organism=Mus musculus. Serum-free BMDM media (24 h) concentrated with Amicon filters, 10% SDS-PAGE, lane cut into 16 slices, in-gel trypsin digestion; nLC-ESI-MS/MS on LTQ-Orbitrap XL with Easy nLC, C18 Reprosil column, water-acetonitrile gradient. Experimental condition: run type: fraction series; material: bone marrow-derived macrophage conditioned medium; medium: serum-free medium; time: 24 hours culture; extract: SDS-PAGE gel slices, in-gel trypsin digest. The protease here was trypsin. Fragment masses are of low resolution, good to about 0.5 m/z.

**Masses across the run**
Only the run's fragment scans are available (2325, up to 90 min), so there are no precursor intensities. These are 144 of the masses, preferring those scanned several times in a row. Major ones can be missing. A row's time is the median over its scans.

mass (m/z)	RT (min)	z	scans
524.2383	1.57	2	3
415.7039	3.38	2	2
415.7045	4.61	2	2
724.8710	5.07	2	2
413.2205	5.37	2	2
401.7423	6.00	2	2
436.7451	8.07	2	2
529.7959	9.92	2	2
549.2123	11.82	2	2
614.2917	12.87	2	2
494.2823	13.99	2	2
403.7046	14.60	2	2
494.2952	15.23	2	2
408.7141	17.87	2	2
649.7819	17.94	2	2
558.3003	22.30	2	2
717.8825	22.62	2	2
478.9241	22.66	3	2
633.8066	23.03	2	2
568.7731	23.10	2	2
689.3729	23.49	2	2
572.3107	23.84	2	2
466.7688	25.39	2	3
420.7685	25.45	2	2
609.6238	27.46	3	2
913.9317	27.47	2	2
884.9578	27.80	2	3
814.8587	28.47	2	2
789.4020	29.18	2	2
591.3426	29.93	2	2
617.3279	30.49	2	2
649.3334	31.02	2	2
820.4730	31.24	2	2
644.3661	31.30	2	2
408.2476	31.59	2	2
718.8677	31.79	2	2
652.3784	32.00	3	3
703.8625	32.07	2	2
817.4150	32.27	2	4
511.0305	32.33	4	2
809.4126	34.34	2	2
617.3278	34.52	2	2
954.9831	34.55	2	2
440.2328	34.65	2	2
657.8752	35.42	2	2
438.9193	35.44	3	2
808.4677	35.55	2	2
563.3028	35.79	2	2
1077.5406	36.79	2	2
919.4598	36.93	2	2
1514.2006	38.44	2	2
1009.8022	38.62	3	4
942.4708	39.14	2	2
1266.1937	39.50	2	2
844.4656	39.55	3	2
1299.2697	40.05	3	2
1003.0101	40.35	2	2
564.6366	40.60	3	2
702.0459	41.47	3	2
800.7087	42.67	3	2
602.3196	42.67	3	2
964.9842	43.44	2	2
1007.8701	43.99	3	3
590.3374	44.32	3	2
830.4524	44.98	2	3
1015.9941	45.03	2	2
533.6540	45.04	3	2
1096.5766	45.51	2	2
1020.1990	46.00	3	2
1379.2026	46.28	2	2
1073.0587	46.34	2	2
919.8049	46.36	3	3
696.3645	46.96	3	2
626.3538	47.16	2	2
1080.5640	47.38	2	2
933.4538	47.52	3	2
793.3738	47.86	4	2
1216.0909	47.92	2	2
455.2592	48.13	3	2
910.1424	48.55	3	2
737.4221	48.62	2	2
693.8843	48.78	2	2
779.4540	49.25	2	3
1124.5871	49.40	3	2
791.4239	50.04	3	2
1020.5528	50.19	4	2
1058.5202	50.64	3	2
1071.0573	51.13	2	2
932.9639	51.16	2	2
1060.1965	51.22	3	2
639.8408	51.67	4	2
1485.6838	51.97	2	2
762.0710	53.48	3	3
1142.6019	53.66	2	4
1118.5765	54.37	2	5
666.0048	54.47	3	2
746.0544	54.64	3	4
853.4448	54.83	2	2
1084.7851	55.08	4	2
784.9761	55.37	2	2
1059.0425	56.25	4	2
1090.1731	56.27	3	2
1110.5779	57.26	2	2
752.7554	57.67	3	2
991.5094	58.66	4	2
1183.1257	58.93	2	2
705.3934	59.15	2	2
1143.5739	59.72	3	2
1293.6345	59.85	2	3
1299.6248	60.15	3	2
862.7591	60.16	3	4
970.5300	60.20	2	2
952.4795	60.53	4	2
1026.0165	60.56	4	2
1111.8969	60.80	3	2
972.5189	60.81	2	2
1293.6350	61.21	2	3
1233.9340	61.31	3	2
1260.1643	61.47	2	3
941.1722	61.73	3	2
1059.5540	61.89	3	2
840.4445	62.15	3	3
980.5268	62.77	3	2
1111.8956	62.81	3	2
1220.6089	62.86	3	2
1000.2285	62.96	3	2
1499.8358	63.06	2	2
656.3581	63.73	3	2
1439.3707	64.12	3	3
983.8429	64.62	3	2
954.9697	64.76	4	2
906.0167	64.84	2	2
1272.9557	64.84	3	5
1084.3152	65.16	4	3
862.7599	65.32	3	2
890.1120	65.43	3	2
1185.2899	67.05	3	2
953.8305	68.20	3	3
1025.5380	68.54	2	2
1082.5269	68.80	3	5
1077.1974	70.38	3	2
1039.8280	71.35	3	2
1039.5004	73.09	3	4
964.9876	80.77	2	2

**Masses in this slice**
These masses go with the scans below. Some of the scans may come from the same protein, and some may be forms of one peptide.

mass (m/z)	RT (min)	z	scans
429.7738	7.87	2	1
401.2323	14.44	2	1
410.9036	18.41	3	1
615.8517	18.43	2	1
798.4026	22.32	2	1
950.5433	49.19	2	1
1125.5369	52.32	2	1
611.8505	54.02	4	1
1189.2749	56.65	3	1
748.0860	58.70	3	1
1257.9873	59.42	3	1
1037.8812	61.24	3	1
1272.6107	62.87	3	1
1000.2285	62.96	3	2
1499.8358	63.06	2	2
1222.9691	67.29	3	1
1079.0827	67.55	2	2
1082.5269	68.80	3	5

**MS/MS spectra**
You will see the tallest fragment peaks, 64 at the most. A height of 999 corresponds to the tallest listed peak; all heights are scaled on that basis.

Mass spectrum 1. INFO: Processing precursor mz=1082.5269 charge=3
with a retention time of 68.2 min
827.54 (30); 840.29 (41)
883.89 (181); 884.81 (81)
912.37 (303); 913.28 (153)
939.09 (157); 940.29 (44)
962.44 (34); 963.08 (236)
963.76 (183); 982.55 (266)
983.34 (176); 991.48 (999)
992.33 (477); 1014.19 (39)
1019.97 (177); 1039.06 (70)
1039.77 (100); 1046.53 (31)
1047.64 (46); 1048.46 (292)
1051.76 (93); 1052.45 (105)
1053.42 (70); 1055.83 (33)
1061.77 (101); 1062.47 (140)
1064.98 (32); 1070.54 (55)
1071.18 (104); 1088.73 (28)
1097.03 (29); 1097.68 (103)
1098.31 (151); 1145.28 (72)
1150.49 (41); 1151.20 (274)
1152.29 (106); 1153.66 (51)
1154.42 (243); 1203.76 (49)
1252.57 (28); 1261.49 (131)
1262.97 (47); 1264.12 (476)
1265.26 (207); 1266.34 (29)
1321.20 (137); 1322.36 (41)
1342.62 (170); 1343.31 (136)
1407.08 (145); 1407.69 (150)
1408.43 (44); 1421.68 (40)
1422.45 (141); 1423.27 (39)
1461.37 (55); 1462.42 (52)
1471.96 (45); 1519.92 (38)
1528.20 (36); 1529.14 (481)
Match: [Acetyl]-M[Oxidation]DEEYDVIVLGTGLTEC[Carbamidomethyl]ILSGIM[Oxidation]SVNGKK
Reliability: 0.90
Not ruled out: -
Protein: Rab GDP dissociation inhibitor alpha (Gdi1, P50396)
Labelled peaks: 883.89 (y16 2+), 962.44 (y18 2+), 991.48 (y19 2+), 1047.64 (y20 2+), 1153.66 (y22 2+), 1407.08 (y26 2+), 1529.14 (y28 2+), 912.37 (b16 2+ or y17 2+)

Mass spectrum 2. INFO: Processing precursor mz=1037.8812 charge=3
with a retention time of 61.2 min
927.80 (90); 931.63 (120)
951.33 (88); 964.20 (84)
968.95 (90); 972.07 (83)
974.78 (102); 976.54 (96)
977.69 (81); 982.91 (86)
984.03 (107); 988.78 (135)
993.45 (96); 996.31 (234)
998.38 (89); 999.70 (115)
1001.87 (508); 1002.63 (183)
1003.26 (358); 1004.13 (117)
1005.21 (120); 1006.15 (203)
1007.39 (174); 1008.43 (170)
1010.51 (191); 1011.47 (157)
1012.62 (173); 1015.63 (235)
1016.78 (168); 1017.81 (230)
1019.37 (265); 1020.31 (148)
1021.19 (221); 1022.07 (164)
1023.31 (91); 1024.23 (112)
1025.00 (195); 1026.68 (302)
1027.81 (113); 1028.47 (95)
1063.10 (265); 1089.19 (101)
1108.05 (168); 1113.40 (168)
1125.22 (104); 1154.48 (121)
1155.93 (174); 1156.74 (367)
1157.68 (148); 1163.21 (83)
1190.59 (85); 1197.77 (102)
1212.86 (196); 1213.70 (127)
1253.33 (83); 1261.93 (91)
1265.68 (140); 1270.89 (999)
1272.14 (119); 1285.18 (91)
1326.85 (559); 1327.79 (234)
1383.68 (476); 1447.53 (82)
Match: M[Oxidation]AQLLDLSVDESEAFLSNLVVNKTIFAK
Reliability: 0.90
Not ruled out: -
Protein: 26S proteasome non-ATPase regulatory subunit 12 (Psmd12, Q9D8W5)
Labelled peaks: 1063.10 (y19 2+), 1212.86 (y22 2+), 1326.85 (y24 2+), 1383.68 (y25 2+), 1447.53 (y26 2+ or b13)

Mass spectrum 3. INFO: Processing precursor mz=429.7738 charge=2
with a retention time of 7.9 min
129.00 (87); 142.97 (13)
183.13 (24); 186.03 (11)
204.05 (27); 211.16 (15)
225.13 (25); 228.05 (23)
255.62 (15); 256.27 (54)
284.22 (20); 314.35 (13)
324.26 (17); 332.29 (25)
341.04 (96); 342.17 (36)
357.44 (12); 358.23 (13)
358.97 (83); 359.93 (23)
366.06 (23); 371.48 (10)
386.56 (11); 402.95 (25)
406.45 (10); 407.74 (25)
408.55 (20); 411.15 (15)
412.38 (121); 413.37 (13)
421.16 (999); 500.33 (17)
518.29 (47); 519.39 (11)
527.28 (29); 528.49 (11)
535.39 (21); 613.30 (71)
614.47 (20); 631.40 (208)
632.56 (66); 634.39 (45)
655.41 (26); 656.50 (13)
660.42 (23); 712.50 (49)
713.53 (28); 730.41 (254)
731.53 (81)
Match: KVLGEKGK
Reliability: 0.99
Not ruled out: -
Protein: Pyruvate kinase PKM (Pkm, P52480)
Labelled peaks: 204.05 (y2), 332.29 (y3), 518.29 (y5), 631.40 (y6), 730.41 (y7), 228.05 (b2), 527.28 (b5), 655.41 (b6), 129.00 (y1-H2O), 613.30 (y6-H2O), 421.16 (precursor-H2O 2+), 519.39 (y5 isotope), 614.47 (y6-H2O isotope), 632.56 (y6 isotope), 656.50 (b6 isotope), 731.53 (y7 isotope)

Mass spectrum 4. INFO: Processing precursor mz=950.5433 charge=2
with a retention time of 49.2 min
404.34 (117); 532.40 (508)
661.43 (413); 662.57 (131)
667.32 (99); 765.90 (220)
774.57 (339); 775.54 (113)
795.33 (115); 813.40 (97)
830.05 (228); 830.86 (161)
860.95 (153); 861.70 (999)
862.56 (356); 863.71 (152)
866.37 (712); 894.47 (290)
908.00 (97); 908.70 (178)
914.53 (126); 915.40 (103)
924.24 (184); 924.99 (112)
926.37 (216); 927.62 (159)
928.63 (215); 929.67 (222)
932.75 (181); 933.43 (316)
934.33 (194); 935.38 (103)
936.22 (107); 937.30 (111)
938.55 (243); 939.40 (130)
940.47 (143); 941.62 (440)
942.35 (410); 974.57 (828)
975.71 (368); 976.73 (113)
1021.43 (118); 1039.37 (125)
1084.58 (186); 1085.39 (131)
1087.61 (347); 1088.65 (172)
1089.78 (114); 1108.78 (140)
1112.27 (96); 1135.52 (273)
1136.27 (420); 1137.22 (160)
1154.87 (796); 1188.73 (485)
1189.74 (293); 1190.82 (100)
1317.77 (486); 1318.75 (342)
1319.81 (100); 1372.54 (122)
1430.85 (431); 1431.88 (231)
Match: LQEVIETLLSLEKQTR
Reliability: 0.99
Not ruled out: -
Protein: 26S proteasome non-ATPase regulatory subunit 12 (Psmd12, Q9D8W5)
Labelled peaks: 404.34 (y3), 532.40 (y4), 661.43 (y5), 774.57 (y6), 861.70 (y7), 974.57 (y8), 1087.61 (y9), 1188.73 (y10), 1317.77 (y11), 1430.85 (y12), 830.05 (y14 2+), 813.40 (b7), 941.62 (precursor-H2O 2+), 662.57 (y5 isotope), 775.54 (y6 isotope), 862.56 (y7 isotope), 975.71 (y8 isotope), 1088.65 (y9 isotope), 1189.74 (y10 isotope), 1318.75 (y11 isotope), 1431.88 (y12 isotope)

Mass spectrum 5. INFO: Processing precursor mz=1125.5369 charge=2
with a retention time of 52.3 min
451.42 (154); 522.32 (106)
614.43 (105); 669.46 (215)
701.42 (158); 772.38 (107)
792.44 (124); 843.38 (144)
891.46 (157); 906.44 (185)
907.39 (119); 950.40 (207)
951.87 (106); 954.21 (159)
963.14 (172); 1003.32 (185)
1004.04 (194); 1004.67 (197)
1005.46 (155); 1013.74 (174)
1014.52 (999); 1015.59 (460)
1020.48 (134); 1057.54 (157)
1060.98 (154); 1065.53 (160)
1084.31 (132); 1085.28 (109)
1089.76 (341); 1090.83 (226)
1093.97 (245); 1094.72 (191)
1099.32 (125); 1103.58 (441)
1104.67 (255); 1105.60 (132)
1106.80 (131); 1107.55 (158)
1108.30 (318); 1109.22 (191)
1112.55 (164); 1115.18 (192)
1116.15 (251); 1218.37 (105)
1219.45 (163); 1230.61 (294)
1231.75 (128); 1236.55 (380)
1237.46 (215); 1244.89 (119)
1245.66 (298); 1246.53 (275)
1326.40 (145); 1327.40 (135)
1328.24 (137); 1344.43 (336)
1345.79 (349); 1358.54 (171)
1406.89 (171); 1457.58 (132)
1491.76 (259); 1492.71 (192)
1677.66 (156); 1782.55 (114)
Match: LLVSC[Carbamidomethyl]WFNTDPTM[Oxidation]FAYLR
Reliability: 0.99
Not ruled out: -
Protein: 5'-3' exonuclease PLD4 (Pld4, Q8BG07)
Labelled peaks: 451.42 (y3), 522.32 (y4), 669.46 (y5), 1014.52 (y8), 1230.61 (y10), 1491.76 (y12), 1677.66 (y13), 963.14 (y15 2+), 906.44 (b7), 1020.48 (b8), 1236.55 (b10), 1112.55 (y9-NH3), 1103.58 (b9-H2O), 907.39 (b7 isotope), 1015.59 (y8 isotope), 1104.67 (b9-H2O isotope), 1231.75 (y10 isotope), 1237.46 (b10 isotope), 1492.71 (y12 isotope)

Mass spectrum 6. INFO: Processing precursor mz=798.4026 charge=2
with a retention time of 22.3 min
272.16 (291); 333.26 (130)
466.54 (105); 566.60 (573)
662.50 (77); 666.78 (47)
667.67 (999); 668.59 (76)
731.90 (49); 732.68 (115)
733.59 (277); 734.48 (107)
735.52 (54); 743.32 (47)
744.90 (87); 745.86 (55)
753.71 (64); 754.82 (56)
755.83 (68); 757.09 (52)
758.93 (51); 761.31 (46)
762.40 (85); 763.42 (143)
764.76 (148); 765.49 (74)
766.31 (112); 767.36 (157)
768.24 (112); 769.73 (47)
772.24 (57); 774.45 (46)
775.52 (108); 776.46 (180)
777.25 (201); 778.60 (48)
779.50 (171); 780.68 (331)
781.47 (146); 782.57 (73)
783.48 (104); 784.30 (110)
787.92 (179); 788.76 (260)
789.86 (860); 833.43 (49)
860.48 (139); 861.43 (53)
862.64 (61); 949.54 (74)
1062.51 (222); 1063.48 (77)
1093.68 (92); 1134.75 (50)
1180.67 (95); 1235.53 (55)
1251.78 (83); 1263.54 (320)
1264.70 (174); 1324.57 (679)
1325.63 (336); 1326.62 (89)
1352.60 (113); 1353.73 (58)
Match: SRTASGSSVTSLEGTR
Reliability: 0.99
Not ruled out: -
Protein: Protein NDRG1 (Ndrg1, Q62433)
Labelled peaks: 333.26 (y3), 662.50 (y6), 763.42 (y7), 862.64 (y8), 949.54 (y9), 1093.68 (y11), 1180.67 (y12), 1251.78 (y13), 1352.60 (y14), 833.43 (b9), 1134.75 (b12), 1263.54 (b13), 1235.53 (a13), 789.86 (precursor-H2O 2+), 1264.70 (b13 isotope), 1353.73 (y14 isotope)

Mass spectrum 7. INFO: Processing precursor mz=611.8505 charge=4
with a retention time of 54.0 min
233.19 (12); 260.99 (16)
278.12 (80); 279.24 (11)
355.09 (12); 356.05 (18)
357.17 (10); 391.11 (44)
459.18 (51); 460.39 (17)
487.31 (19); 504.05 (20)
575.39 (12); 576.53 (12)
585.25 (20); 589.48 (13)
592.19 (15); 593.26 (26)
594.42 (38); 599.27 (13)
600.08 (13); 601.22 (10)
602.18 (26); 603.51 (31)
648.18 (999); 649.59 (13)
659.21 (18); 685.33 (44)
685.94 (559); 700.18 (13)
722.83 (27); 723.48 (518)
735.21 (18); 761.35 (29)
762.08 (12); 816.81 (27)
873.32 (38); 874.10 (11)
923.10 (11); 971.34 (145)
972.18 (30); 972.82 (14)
Match: YNIIPVLSDILQESVKEKVTR
Reliability: 0.99
Not ruled out: -
Protein: V-type proton ATPase subunit H (Atp6v1h, Q8BVE3)
Labelled peaks: 602.18 (y10 2+), 816.81 (y14 2+), 873.32 (y15 2+), 723.48 (y19 3+), 761.35 (y20 3+), 278.12 (b2), 391.11 (b3), 504.05 (b4), 593.26 (y10-H2O 2+), 648.18 (y17 3+ or b17 3+), 971.34 (y17 2+ or b17 2+)

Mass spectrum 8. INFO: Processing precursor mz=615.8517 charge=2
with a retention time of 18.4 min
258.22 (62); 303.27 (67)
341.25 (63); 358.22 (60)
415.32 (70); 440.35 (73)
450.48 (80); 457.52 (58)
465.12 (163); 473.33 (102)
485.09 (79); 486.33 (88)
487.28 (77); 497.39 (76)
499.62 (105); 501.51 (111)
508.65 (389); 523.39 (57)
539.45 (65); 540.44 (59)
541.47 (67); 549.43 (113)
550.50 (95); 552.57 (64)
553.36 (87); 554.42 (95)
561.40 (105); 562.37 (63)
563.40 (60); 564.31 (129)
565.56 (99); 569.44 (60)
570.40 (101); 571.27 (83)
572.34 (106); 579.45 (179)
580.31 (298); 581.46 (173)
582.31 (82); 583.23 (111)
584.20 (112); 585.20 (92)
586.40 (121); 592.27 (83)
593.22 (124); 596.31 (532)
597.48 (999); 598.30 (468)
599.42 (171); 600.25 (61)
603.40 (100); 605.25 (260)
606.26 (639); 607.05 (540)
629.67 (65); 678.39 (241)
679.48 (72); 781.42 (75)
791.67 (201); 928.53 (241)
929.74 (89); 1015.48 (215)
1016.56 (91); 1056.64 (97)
Match: SKSHIEVFKR
Reliability: 0.99
Not ruled out: -
Protein: Alpha-N-acetylgalactosaminidase (Naga, Q9QWR8)
Labelled peaks: 450.48 (y3), 549.43 (y4), 678.39 (y5), 1015.48 (y8), 508.65 (y8 2+), 572.34 (y9 2+), 440.35 (b4), 553.36 (b5), 781.42 (b7), 1056.64 (b9), 928.53 (y7 or b8), 679.48 (y5 isotope), 1016.56 (y8 isotope)

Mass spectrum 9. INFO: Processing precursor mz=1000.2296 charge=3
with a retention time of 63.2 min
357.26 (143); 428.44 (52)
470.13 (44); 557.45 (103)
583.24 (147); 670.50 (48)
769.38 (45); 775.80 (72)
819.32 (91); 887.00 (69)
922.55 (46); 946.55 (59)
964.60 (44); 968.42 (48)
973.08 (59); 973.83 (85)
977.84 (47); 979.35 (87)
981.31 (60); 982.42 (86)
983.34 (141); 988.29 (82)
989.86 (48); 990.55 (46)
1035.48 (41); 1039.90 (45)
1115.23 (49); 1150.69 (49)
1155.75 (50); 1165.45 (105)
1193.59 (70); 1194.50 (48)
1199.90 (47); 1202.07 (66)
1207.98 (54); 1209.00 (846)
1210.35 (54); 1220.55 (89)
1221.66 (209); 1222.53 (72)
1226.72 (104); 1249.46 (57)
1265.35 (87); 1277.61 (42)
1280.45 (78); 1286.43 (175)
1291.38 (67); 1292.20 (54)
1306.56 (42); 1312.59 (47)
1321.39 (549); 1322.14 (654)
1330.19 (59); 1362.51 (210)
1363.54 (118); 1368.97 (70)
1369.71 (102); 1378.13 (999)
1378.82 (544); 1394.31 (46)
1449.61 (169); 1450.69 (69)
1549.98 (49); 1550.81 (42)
Match: IVQEIPQLLDAAASPLIAEQEVLEALPK
Reliability: 0.99
Not ruled out: -
Protein: Neutral cholesterol ester hydrolase 1 (Nceh1, Q8BLF1)
Labelled peaks: 357.26 (y3), 557.45 (y5), 769.38 (y7), 1226.72 (y11), 1549.98 (y14), 819.32 (y15 2+), 983.34 (y19 2+), 1209.00 (y23 2+), 1265.35 (y24 2+), 470.13 (b4), 583.24 (b5), 1220.55 (b11), 1362.51 (b13), 1449.61 (b14), 887.00 (b17 2+), 922.55 (b18 2+), 1165.45 (b22 2+), 1221.66 (b23 2+), 1286.43 (b24 2+), 1322.14 (b25 2+), 1378.13 (b26 2+), 1312.59 (b25-H2O 2+), 1369.71 (b26-H2O 2+ or b26-NH3 2+), 1363.54 (b13 isotope), 1450.69 (b14 isotope), 1550.81 (y14 isotope)

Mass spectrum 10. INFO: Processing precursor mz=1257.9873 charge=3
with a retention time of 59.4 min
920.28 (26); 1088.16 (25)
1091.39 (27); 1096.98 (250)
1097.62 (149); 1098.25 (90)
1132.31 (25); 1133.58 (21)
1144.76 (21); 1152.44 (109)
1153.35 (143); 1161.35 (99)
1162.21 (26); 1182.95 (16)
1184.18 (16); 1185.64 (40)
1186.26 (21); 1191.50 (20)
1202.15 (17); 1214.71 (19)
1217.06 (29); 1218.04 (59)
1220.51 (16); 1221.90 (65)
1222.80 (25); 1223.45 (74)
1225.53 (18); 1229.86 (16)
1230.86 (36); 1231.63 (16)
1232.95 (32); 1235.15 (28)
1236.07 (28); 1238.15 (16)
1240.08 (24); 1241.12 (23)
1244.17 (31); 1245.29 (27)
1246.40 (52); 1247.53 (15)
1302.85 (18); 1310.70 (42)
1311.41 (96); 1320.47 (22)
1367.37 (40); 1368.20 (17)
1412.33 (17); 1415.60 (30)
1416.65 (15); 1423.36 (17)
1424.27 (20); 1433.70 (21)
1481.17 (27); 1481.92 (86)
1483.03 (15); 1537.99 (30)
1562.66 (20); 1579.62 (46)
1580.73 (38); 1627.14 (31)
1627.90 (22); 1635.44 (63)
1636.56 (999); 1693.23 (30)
Match: ISTSLPVLDLIDAIQPGSINYDLLKTENLDDEEK
Reliability: 0.90
Not ruled out: -
Protein: Plastin-2 (Lcp1, Q61233)
Labelled peaks: 1096.98 (y19 2+), 1161.35 (y20 2+), 1367.37 (y24 2+), 1537.99 (y27 2+)

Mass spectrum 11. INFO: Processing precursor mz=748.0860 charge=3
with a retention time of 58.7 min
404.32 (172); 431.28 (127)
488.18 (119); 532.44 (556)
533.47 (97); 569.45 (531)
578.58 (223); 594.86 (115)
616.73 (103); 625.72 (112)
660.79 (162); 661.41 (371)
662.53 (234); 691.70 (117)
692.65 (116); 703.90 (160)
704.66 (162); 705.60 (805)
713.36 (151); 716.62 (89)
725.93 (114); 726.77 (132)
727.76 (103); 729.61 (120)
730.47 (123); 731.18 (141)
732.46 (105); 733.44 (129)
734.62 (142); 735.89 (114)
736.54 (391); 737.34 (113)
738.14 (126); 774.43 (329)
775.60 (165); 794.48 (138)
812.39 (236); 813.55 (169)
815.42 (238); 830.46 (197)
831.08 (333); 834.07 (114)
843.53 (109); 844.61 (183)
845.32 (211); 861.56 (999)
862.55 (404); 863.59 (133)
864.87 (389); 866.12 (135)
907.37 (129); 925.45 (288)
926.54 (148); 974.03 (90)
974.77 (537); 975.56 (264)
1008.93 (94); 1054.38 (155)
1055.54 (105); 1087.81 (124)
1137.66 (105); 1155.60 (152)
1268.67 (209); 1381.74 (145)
Against scan 4, the neutral mass is about 342.16 Da heavier. The peaks in common include scan 4's y3, y4, y5, y6, y7, y8, y9 and y14 2+. Shifted by that mass: that scan's b7 to 1155.60 (b10 here).
Match: EGRLQEVIETLLSLEKQTR
Reliability: 0.99
Not ruled out: -
Protein: 26S proteasome non-ATPase regulatory subunit 12 (Psmd12, Q9D8W5)
Labelled peaks: 404.32 (y3), 532.44 (y4), 661.41 (y5), 774.43 (y6), 861.56 (y7), 431.28 (y7 2+), 974.77 (y8), 1087.81 (y9), 594.86 (y10 2+), 830.46 (y14 2+), 713.36 (b6), 812.39 (b7), 925.45 (b8), 1155.60 (b10), 578.58 (b10 2+), 1268.67 (b11), 1381.74 (b12), 691.70 (b12 2+), 843.53 (y7-H2O), 794.48 (b7-H2O), 1137.66 (b10-H2O), 569.45 (b10-H2O 2+), 533.47 (y4 isotope), 775.60 (y6 isotope), 862.55 (y7 isotope), 926.54 (b8 isotope)

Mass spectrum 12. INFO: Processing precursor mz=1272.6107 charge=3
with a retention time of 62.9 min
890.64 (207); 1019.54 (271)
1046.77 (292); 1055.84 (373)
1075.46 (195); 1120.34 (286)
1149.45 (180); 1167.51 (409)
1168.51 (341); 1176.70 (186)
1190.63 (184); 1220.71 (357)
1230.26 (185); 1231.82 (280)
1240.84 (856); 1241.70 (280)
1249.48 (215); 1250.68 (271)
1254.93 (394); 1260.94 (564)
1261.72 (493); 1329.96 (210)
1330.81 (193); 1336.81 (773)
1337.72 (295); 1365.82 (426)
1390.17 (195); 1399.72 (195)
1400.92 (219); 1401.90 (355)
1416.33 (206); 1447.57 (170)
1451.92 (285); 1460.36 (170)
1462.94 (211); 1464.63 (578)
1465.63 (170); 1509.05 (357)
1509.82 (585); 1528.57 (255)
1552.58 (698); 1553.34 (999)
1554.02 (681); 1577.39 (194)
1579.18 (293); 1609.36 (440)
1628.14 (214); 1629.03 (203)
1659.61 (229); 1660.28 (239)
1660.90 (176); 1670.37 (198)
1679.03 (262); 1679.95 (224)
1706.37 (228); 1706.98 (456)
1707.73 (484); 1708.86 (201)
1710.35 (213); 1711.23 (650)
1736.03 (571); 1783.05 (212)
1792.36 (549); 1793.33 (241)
Match: VFGEESNEFTNDLGEKITVELQSTEEETAELLSK
Reliability: 0.90
Not ruled out: -
Protein: Inositol polyphosphate 1-phosphatase (Inpp1, P49442)
Labelled peaks: 890.64 (y8), 1019.54 (y9), 1336.81 (y12), 1706.98 (y15), 1462.94 (y26 2+), 1628.14 (y29 2+), 1055.84 (b19 2+), 1120.34 (b20 2+), 1176.70 (b21 2+), 1240.84 (b22 2+), 1528.57 (b27 2+), 1579.18 (b28 2+), 1679.03 (b30 2+), 1329.96 (y24-H2O 2+), 1046.77 (b19-H2O 2+), 1783.05 (b32-H2O 2+), 1231.82 (b22-H2O 2+ or y11-H2O), 1337.72 (y12 isotope)

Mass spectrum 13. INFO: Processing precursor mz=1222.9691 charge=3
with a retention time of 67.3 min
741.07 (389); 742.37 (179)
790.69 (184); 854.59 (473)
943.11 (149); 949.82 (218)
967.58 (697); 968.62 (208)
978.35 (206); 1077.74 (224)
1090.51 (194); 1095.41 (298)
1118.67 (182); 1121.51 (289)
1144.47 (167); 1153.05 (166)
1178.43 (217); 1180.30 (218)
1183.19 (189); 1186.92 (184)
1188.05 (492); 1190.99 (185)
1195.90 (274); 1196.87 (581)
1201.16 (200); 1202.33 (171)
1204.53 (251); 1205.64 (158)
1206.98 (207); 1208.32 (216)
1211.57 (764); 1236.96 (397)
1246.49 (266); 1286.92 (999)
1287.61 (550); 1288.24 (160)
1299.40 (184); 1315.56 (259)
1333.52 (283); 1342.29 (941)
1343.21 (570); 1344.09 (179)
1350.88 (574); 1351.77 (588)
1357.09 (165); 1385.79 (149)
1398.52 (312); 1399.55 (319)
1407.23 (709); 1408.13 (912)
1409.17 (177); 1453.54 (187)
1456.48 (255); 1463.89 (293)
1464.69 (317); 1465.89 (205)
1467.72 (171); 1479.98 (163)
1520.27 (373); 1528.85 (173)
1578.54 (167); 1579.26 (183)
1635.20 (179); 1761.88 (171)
Match: VADILTQLLQTDDSAEFNLVNNALLSIFKM[Oxidation]DAK
Reliability: 0.90
Not ruled out: -
Protein: Apoptosis inhibitor 5 (Api5, O35841)
Labelled peaks: 741.07 (y13 2+), 790.69 (y14 2+), 1077.74 (y19 2+), 1121.51 (y20 2+), 1286.92 (y23 2+), 1350.88 (y24 2+), 1407.23 (y25 2+), 1463.89 (y26 2+), 1578.54 (y28 2+), 1635.20 (y29 2+), 1090.51 (y29 3+), 854.59 (b8), 967.58 (b9), 1196.87 (b11), 1208.32 (b22 2+), 1357.09 (b25 2+), 968.62 (b9 isotope)

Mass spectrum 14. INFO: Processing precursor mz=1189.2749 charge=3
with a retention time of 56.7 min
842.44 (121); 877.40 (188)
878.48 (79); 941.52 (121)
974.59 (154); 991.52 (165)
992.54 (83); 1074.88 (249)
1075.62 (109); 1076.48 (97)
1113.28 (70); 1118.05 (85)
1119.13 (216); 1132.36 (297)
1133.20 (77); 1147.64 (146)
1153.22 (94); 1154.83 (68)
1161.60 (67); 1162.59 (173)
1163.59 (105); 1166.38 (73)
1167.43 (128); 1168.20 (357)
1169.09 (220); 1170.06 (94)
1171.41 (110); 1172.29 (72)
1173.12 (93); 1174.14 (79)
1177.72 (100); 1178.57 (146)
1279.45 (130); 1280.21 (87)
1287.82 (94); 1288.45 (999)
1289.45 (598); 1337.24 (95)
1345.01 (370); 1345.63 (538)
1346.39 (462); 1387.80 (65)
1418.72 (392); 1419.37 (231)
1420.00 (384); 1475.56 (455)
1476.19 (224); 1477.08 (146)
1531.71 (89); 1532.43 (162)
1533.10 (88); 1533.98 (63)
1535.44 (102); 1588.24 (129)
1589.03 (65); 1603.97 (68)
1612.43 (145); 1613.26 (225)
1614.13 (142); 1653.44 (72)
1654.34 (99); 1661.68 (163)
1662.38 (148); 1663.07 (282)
Match: LVQYLLM[Oxidation]NPTNDGGQWDM[Oxidation]LVNIVEKYGVVPK
Reliability: 0.90
Not ruled out: -
Protein: Bleomycin hydrolase (Blmh, Q8R016)
Labelled peaks: 1074.88 (y19 2+), 1132.36 (y20 2+), 1288.45 (y23 2+), 1345.63 (y24 2+), 1531.71 (y27 2+), 1613.26 (y28 2+), 877.40 (b7), 991.52 (b8), 1612.43 (b28 2+), 1661.68 (b29 2+), 974.59 (b8-NH3), 1418.72 (b12 or y25 2+), 1475.56 (y26 2+ or b13), 878.48 (b7 isotope), 992.54 (b8 isotope)

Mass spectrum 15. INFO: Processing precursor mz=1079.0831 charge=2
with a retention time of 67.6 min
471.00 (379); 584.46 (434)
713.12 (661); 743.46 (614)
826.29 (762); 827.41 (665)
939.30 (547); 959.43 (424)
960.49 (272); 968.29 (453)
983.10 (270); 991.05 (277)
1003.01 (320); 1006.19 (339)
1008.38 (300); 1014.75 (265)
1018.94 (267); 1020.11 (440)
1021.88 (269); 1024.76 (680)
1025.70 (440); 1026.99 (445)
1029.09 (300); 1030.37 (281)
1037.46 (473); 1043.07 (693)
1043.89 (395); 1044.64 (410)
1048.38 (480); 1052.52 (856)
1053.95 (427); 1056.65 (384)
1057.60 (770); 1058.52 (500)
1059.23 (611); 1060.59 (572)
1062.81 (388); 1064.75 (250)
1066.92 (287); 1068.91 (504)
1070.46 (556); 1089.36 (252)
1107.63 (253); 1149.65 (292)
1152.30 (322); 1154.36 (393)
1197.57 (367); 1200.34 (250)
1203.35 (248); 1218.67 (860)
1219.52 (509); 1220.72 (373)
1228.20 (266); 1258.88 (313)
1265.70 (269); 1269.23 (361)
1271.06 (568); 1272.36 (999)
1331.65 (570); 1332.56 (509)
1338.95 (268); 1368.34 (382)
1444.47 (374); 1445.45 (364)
Match: [Acetyl]-SDILLELLC[Carbamidomethyl]VSEKAANIAR
Reliability: 0.99
Not ruled out: -
Protein: Inositol polyphosphate 1-phosphatase (Inpp1, P49442)
Labelled peaks: 743.46 (y7), 959.43 (y9), 1058.52 (y10), 1218.67 (y11), 1331.65 (y12), 1014.75 (y18 2+), 471.00 (b4), 584.46 (b5), 713.12 (b6), 826.29 (b7), 939.30 (b8), 960.49 (y9 isotope), 1219.52 (y11 isotope), 1332.56 (y12 isotope)

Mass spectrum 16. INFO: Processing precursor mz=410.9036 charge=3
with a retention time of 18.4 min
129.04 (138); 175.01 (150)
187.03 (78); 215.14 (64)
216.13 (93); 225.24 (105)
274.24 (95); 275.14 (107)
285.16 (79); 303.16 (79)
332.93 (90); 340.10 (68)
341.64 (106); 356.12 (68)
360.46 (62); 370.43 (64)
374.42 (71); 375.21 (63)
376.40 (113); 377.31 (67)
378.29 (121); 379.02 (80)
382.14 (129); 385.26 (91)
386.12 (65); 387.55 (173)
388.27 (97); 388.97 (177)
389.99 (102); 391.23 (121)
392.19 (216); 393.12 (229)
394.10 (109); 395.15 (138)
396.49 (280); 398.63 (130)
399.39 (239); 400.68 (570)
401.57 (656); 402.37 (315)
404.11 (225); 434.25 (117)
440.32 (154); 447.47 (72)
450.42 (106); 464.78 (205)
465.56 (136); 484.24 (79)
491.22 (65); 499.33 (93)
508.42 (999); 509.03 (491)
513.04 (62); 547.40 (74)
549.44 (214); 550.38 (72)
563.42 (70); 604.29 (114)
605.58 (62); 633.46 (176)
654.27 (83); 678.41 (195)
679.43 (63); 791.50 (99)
The same neutral mass as scan 8, at another charge and at about the same time. Recurring here: that scan's b4, y3, y4, y5 and y8 2+.
Match: SKSHIEVFKR
Reliability: 0.99
Not ruled out: -
Protein: Alpha-N-acetylgalactosaminidase (Naga, Q9QWR8)
Labelled peaks: 175.01 (y1), 450.42 (y3), 549.44 (y4), 678.41 (y5), 791.50 (y6), 396.49 (y6 2+), 508.42 (y8 2+), 216.13 (b2), 440.32 (b4), 341.64 (b6 2+), 391.23 (b7 2+), 563.42 (y9-H2O 2+), 275.14 (a3 or y4 2+), 464.78 (y7 2+ or b8 2+), 550.38 (y4 isotope), 679.43 (y5 isotope)

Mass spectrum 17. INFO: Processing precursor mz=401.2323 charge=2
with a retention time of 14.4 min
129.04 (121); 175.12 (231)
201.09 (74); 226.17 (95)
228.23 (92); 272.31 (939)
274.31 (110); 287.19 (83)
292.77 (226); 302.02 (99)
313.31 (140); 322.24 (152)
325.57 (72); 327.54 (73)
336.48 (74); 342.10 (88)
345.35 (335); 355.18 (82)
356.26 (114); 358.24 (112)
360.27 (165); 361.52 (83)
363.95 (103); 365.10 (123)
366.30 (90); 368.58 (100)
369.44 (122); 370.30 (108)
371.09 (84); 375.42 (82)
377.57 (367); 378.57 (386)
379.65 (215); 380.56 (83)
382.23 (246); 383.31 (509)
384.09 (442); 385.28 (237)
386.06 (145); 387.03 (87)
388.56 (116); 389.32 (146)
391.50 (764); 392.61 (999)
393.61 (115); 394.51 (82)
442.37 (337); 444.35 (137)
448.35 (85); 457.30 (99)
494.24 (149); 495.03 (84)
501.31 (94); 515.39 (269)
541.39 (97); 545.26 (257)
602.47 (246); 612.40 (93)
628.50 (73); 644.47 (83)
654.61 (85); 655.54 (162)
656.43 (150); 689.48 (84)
Match: TGQAVAVR
Reliability: 0.90
Not ruled out: -
Protein: C-terminal-binding protein 2 (Ctbp2, P56546)
Labelled peaks: 175.12 (y1), 274.31 (y2), 345.35 (y3), 444.35 (y4), 515.39 (y5), 287.19 (b3), 358.24 (b4), 457.30 (b5), 392.61 (precursor-H2O 2+)

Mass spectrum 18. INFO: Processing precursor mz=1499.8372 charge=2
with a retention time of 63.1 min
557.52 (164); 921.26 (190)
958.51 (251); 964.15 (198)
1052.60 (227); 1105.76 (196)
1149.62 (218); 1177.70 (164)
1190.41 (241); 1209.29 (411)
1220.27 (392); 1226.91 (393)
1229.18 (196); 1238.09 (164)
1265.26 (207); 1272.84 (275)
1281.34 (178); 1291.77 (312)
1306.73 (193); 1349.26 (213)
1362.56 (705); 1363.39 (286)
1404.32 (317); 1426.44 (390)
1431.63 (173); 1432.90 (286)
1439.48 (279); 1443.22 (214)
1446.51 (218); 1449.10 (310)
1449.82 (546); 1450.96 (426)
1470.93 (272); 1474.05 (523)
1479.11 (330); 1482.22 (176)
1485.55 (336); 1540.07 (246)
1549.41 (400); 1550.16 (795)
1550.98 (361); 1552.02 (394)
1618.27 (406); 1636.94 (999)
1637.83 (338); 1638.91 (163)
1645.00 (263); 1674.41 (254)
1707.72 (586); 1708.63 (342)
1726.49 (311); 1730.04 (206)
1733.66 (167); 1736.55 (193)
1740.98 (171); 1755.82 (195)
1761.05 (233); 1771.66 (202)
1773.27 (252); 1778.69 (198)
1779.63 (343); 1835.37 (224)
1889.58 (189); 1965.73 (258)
Same neutral mass as scan 9, in a different charge state and at about the same time. The peaks in common include that scan's b13, b14, y5, y11, y14 and y24 2+.
Match: IVQEIPQLLDAAASPLIAEQEVLEALPK
Reliability: 0.90
Not ruled out: -
Protein: Neutral cholesterol ester hydrolase 1 (Nceh1, Q8BLF1)
Labelled peaks: 557.52 (y5), 1226.91 (y11), 1550.16 (y14), 1636.94 (y15), 1707.72 (y16), 1265.26 (y24 2+), 1443.22 (y27 2+), 1149.62 (b10), 1291.77 (b12), 1362.56 (b13), 1449.82 (b14), 1773.27 (b17), 1761.05 (y17-H2O), 1432.90 (b14-NH3), 1363.39 (b13 isotope), 1450.96 (b14 isotope), 1550.98 (y14 isotope), 1637.83 (y15 isotope), 1708.63 (y16 isotope)

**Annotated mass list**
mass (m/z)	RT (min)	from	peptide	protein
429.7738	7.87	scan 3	KVLGEKGK	Pkm
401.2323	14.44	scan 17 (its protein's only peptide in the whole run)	TGQAVAVR	Ctbp2 (rests on one peptide)
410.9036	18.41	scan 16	SKSHIEVFKR	Naga
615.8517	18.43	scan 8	SKSHIEVFKR	Naga
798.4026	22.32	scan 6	SRTASGSSVTSLEGTR	Ndrg1
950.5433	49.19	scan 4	LQEVIETLLSLEKQTR	Psmd12
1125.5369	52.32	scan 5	LLVSC[Carbamidomethyl]WFNTDPTM[Oxidation]FAYLR	Pld4
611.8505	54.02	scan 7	YNIIPVLSDILQESVKEKVTR	Atp6v1h
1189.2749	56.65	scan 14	LVQYLLM[Oxidation]NPTNDGGQWDM[Oxidation]LVNIVEKYGVVPK	Blmh
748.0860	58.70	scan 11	EGRLQEVIETLLSLEKQTR	Psmd12
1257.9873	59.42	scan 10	ISTSLPVLDLIDAIQPGSINYDLLKTENLDDEEK	Lcp1
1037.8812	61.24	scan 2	M[Oxidation]AQLLDLSVDESEAFLSNLVVNKTIFAK	Psmd12
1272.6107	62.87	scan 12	VFGEESNEFTNDLGEKITVELQSTEEETAELLSK	Inpp1
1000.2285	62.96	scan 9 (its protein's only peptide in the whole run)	IVQEIPQLLDAAASPLIAEQEVLEALPK	Nceh1 (rests on one peptide)
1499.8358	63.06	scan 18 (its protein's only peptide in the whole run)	IVQEIPQLLDAAASPLIAEQEVLEALPK	Nceh1 (rests on one peptide)
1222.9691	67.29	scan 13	VADILTQLLQTDDSAEFNLVNNALLSIFKM[Oxidation]DAK	Api5
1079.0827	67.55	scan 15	[Acetyl]-SDILLELLC[Carbamidomethyl]VSEKAANIAR	Inpp1
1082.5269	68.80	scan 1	[Acetyl]-M[Oxidation]DEEYDVIVLGTGLTEC[Carbamidomethyl]ILSGIM[Oxidation]SVNGKK	Gdi1

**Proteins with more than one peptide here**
- Scans 2, 4 and 11: 3 peptides of 26S proteasome non-ATPase regulatory subunit 12 (Psmd12, Q9D8W5). These scans cover residues 37-55 and 378-405 of its 456 residues.
- Scans 12 and 15: 2 peptides of Inositol polyphosphate 1-phosphatase (Inpp1, P49442). These scans cover residues 2-20 and 76-109 of its 396 residues.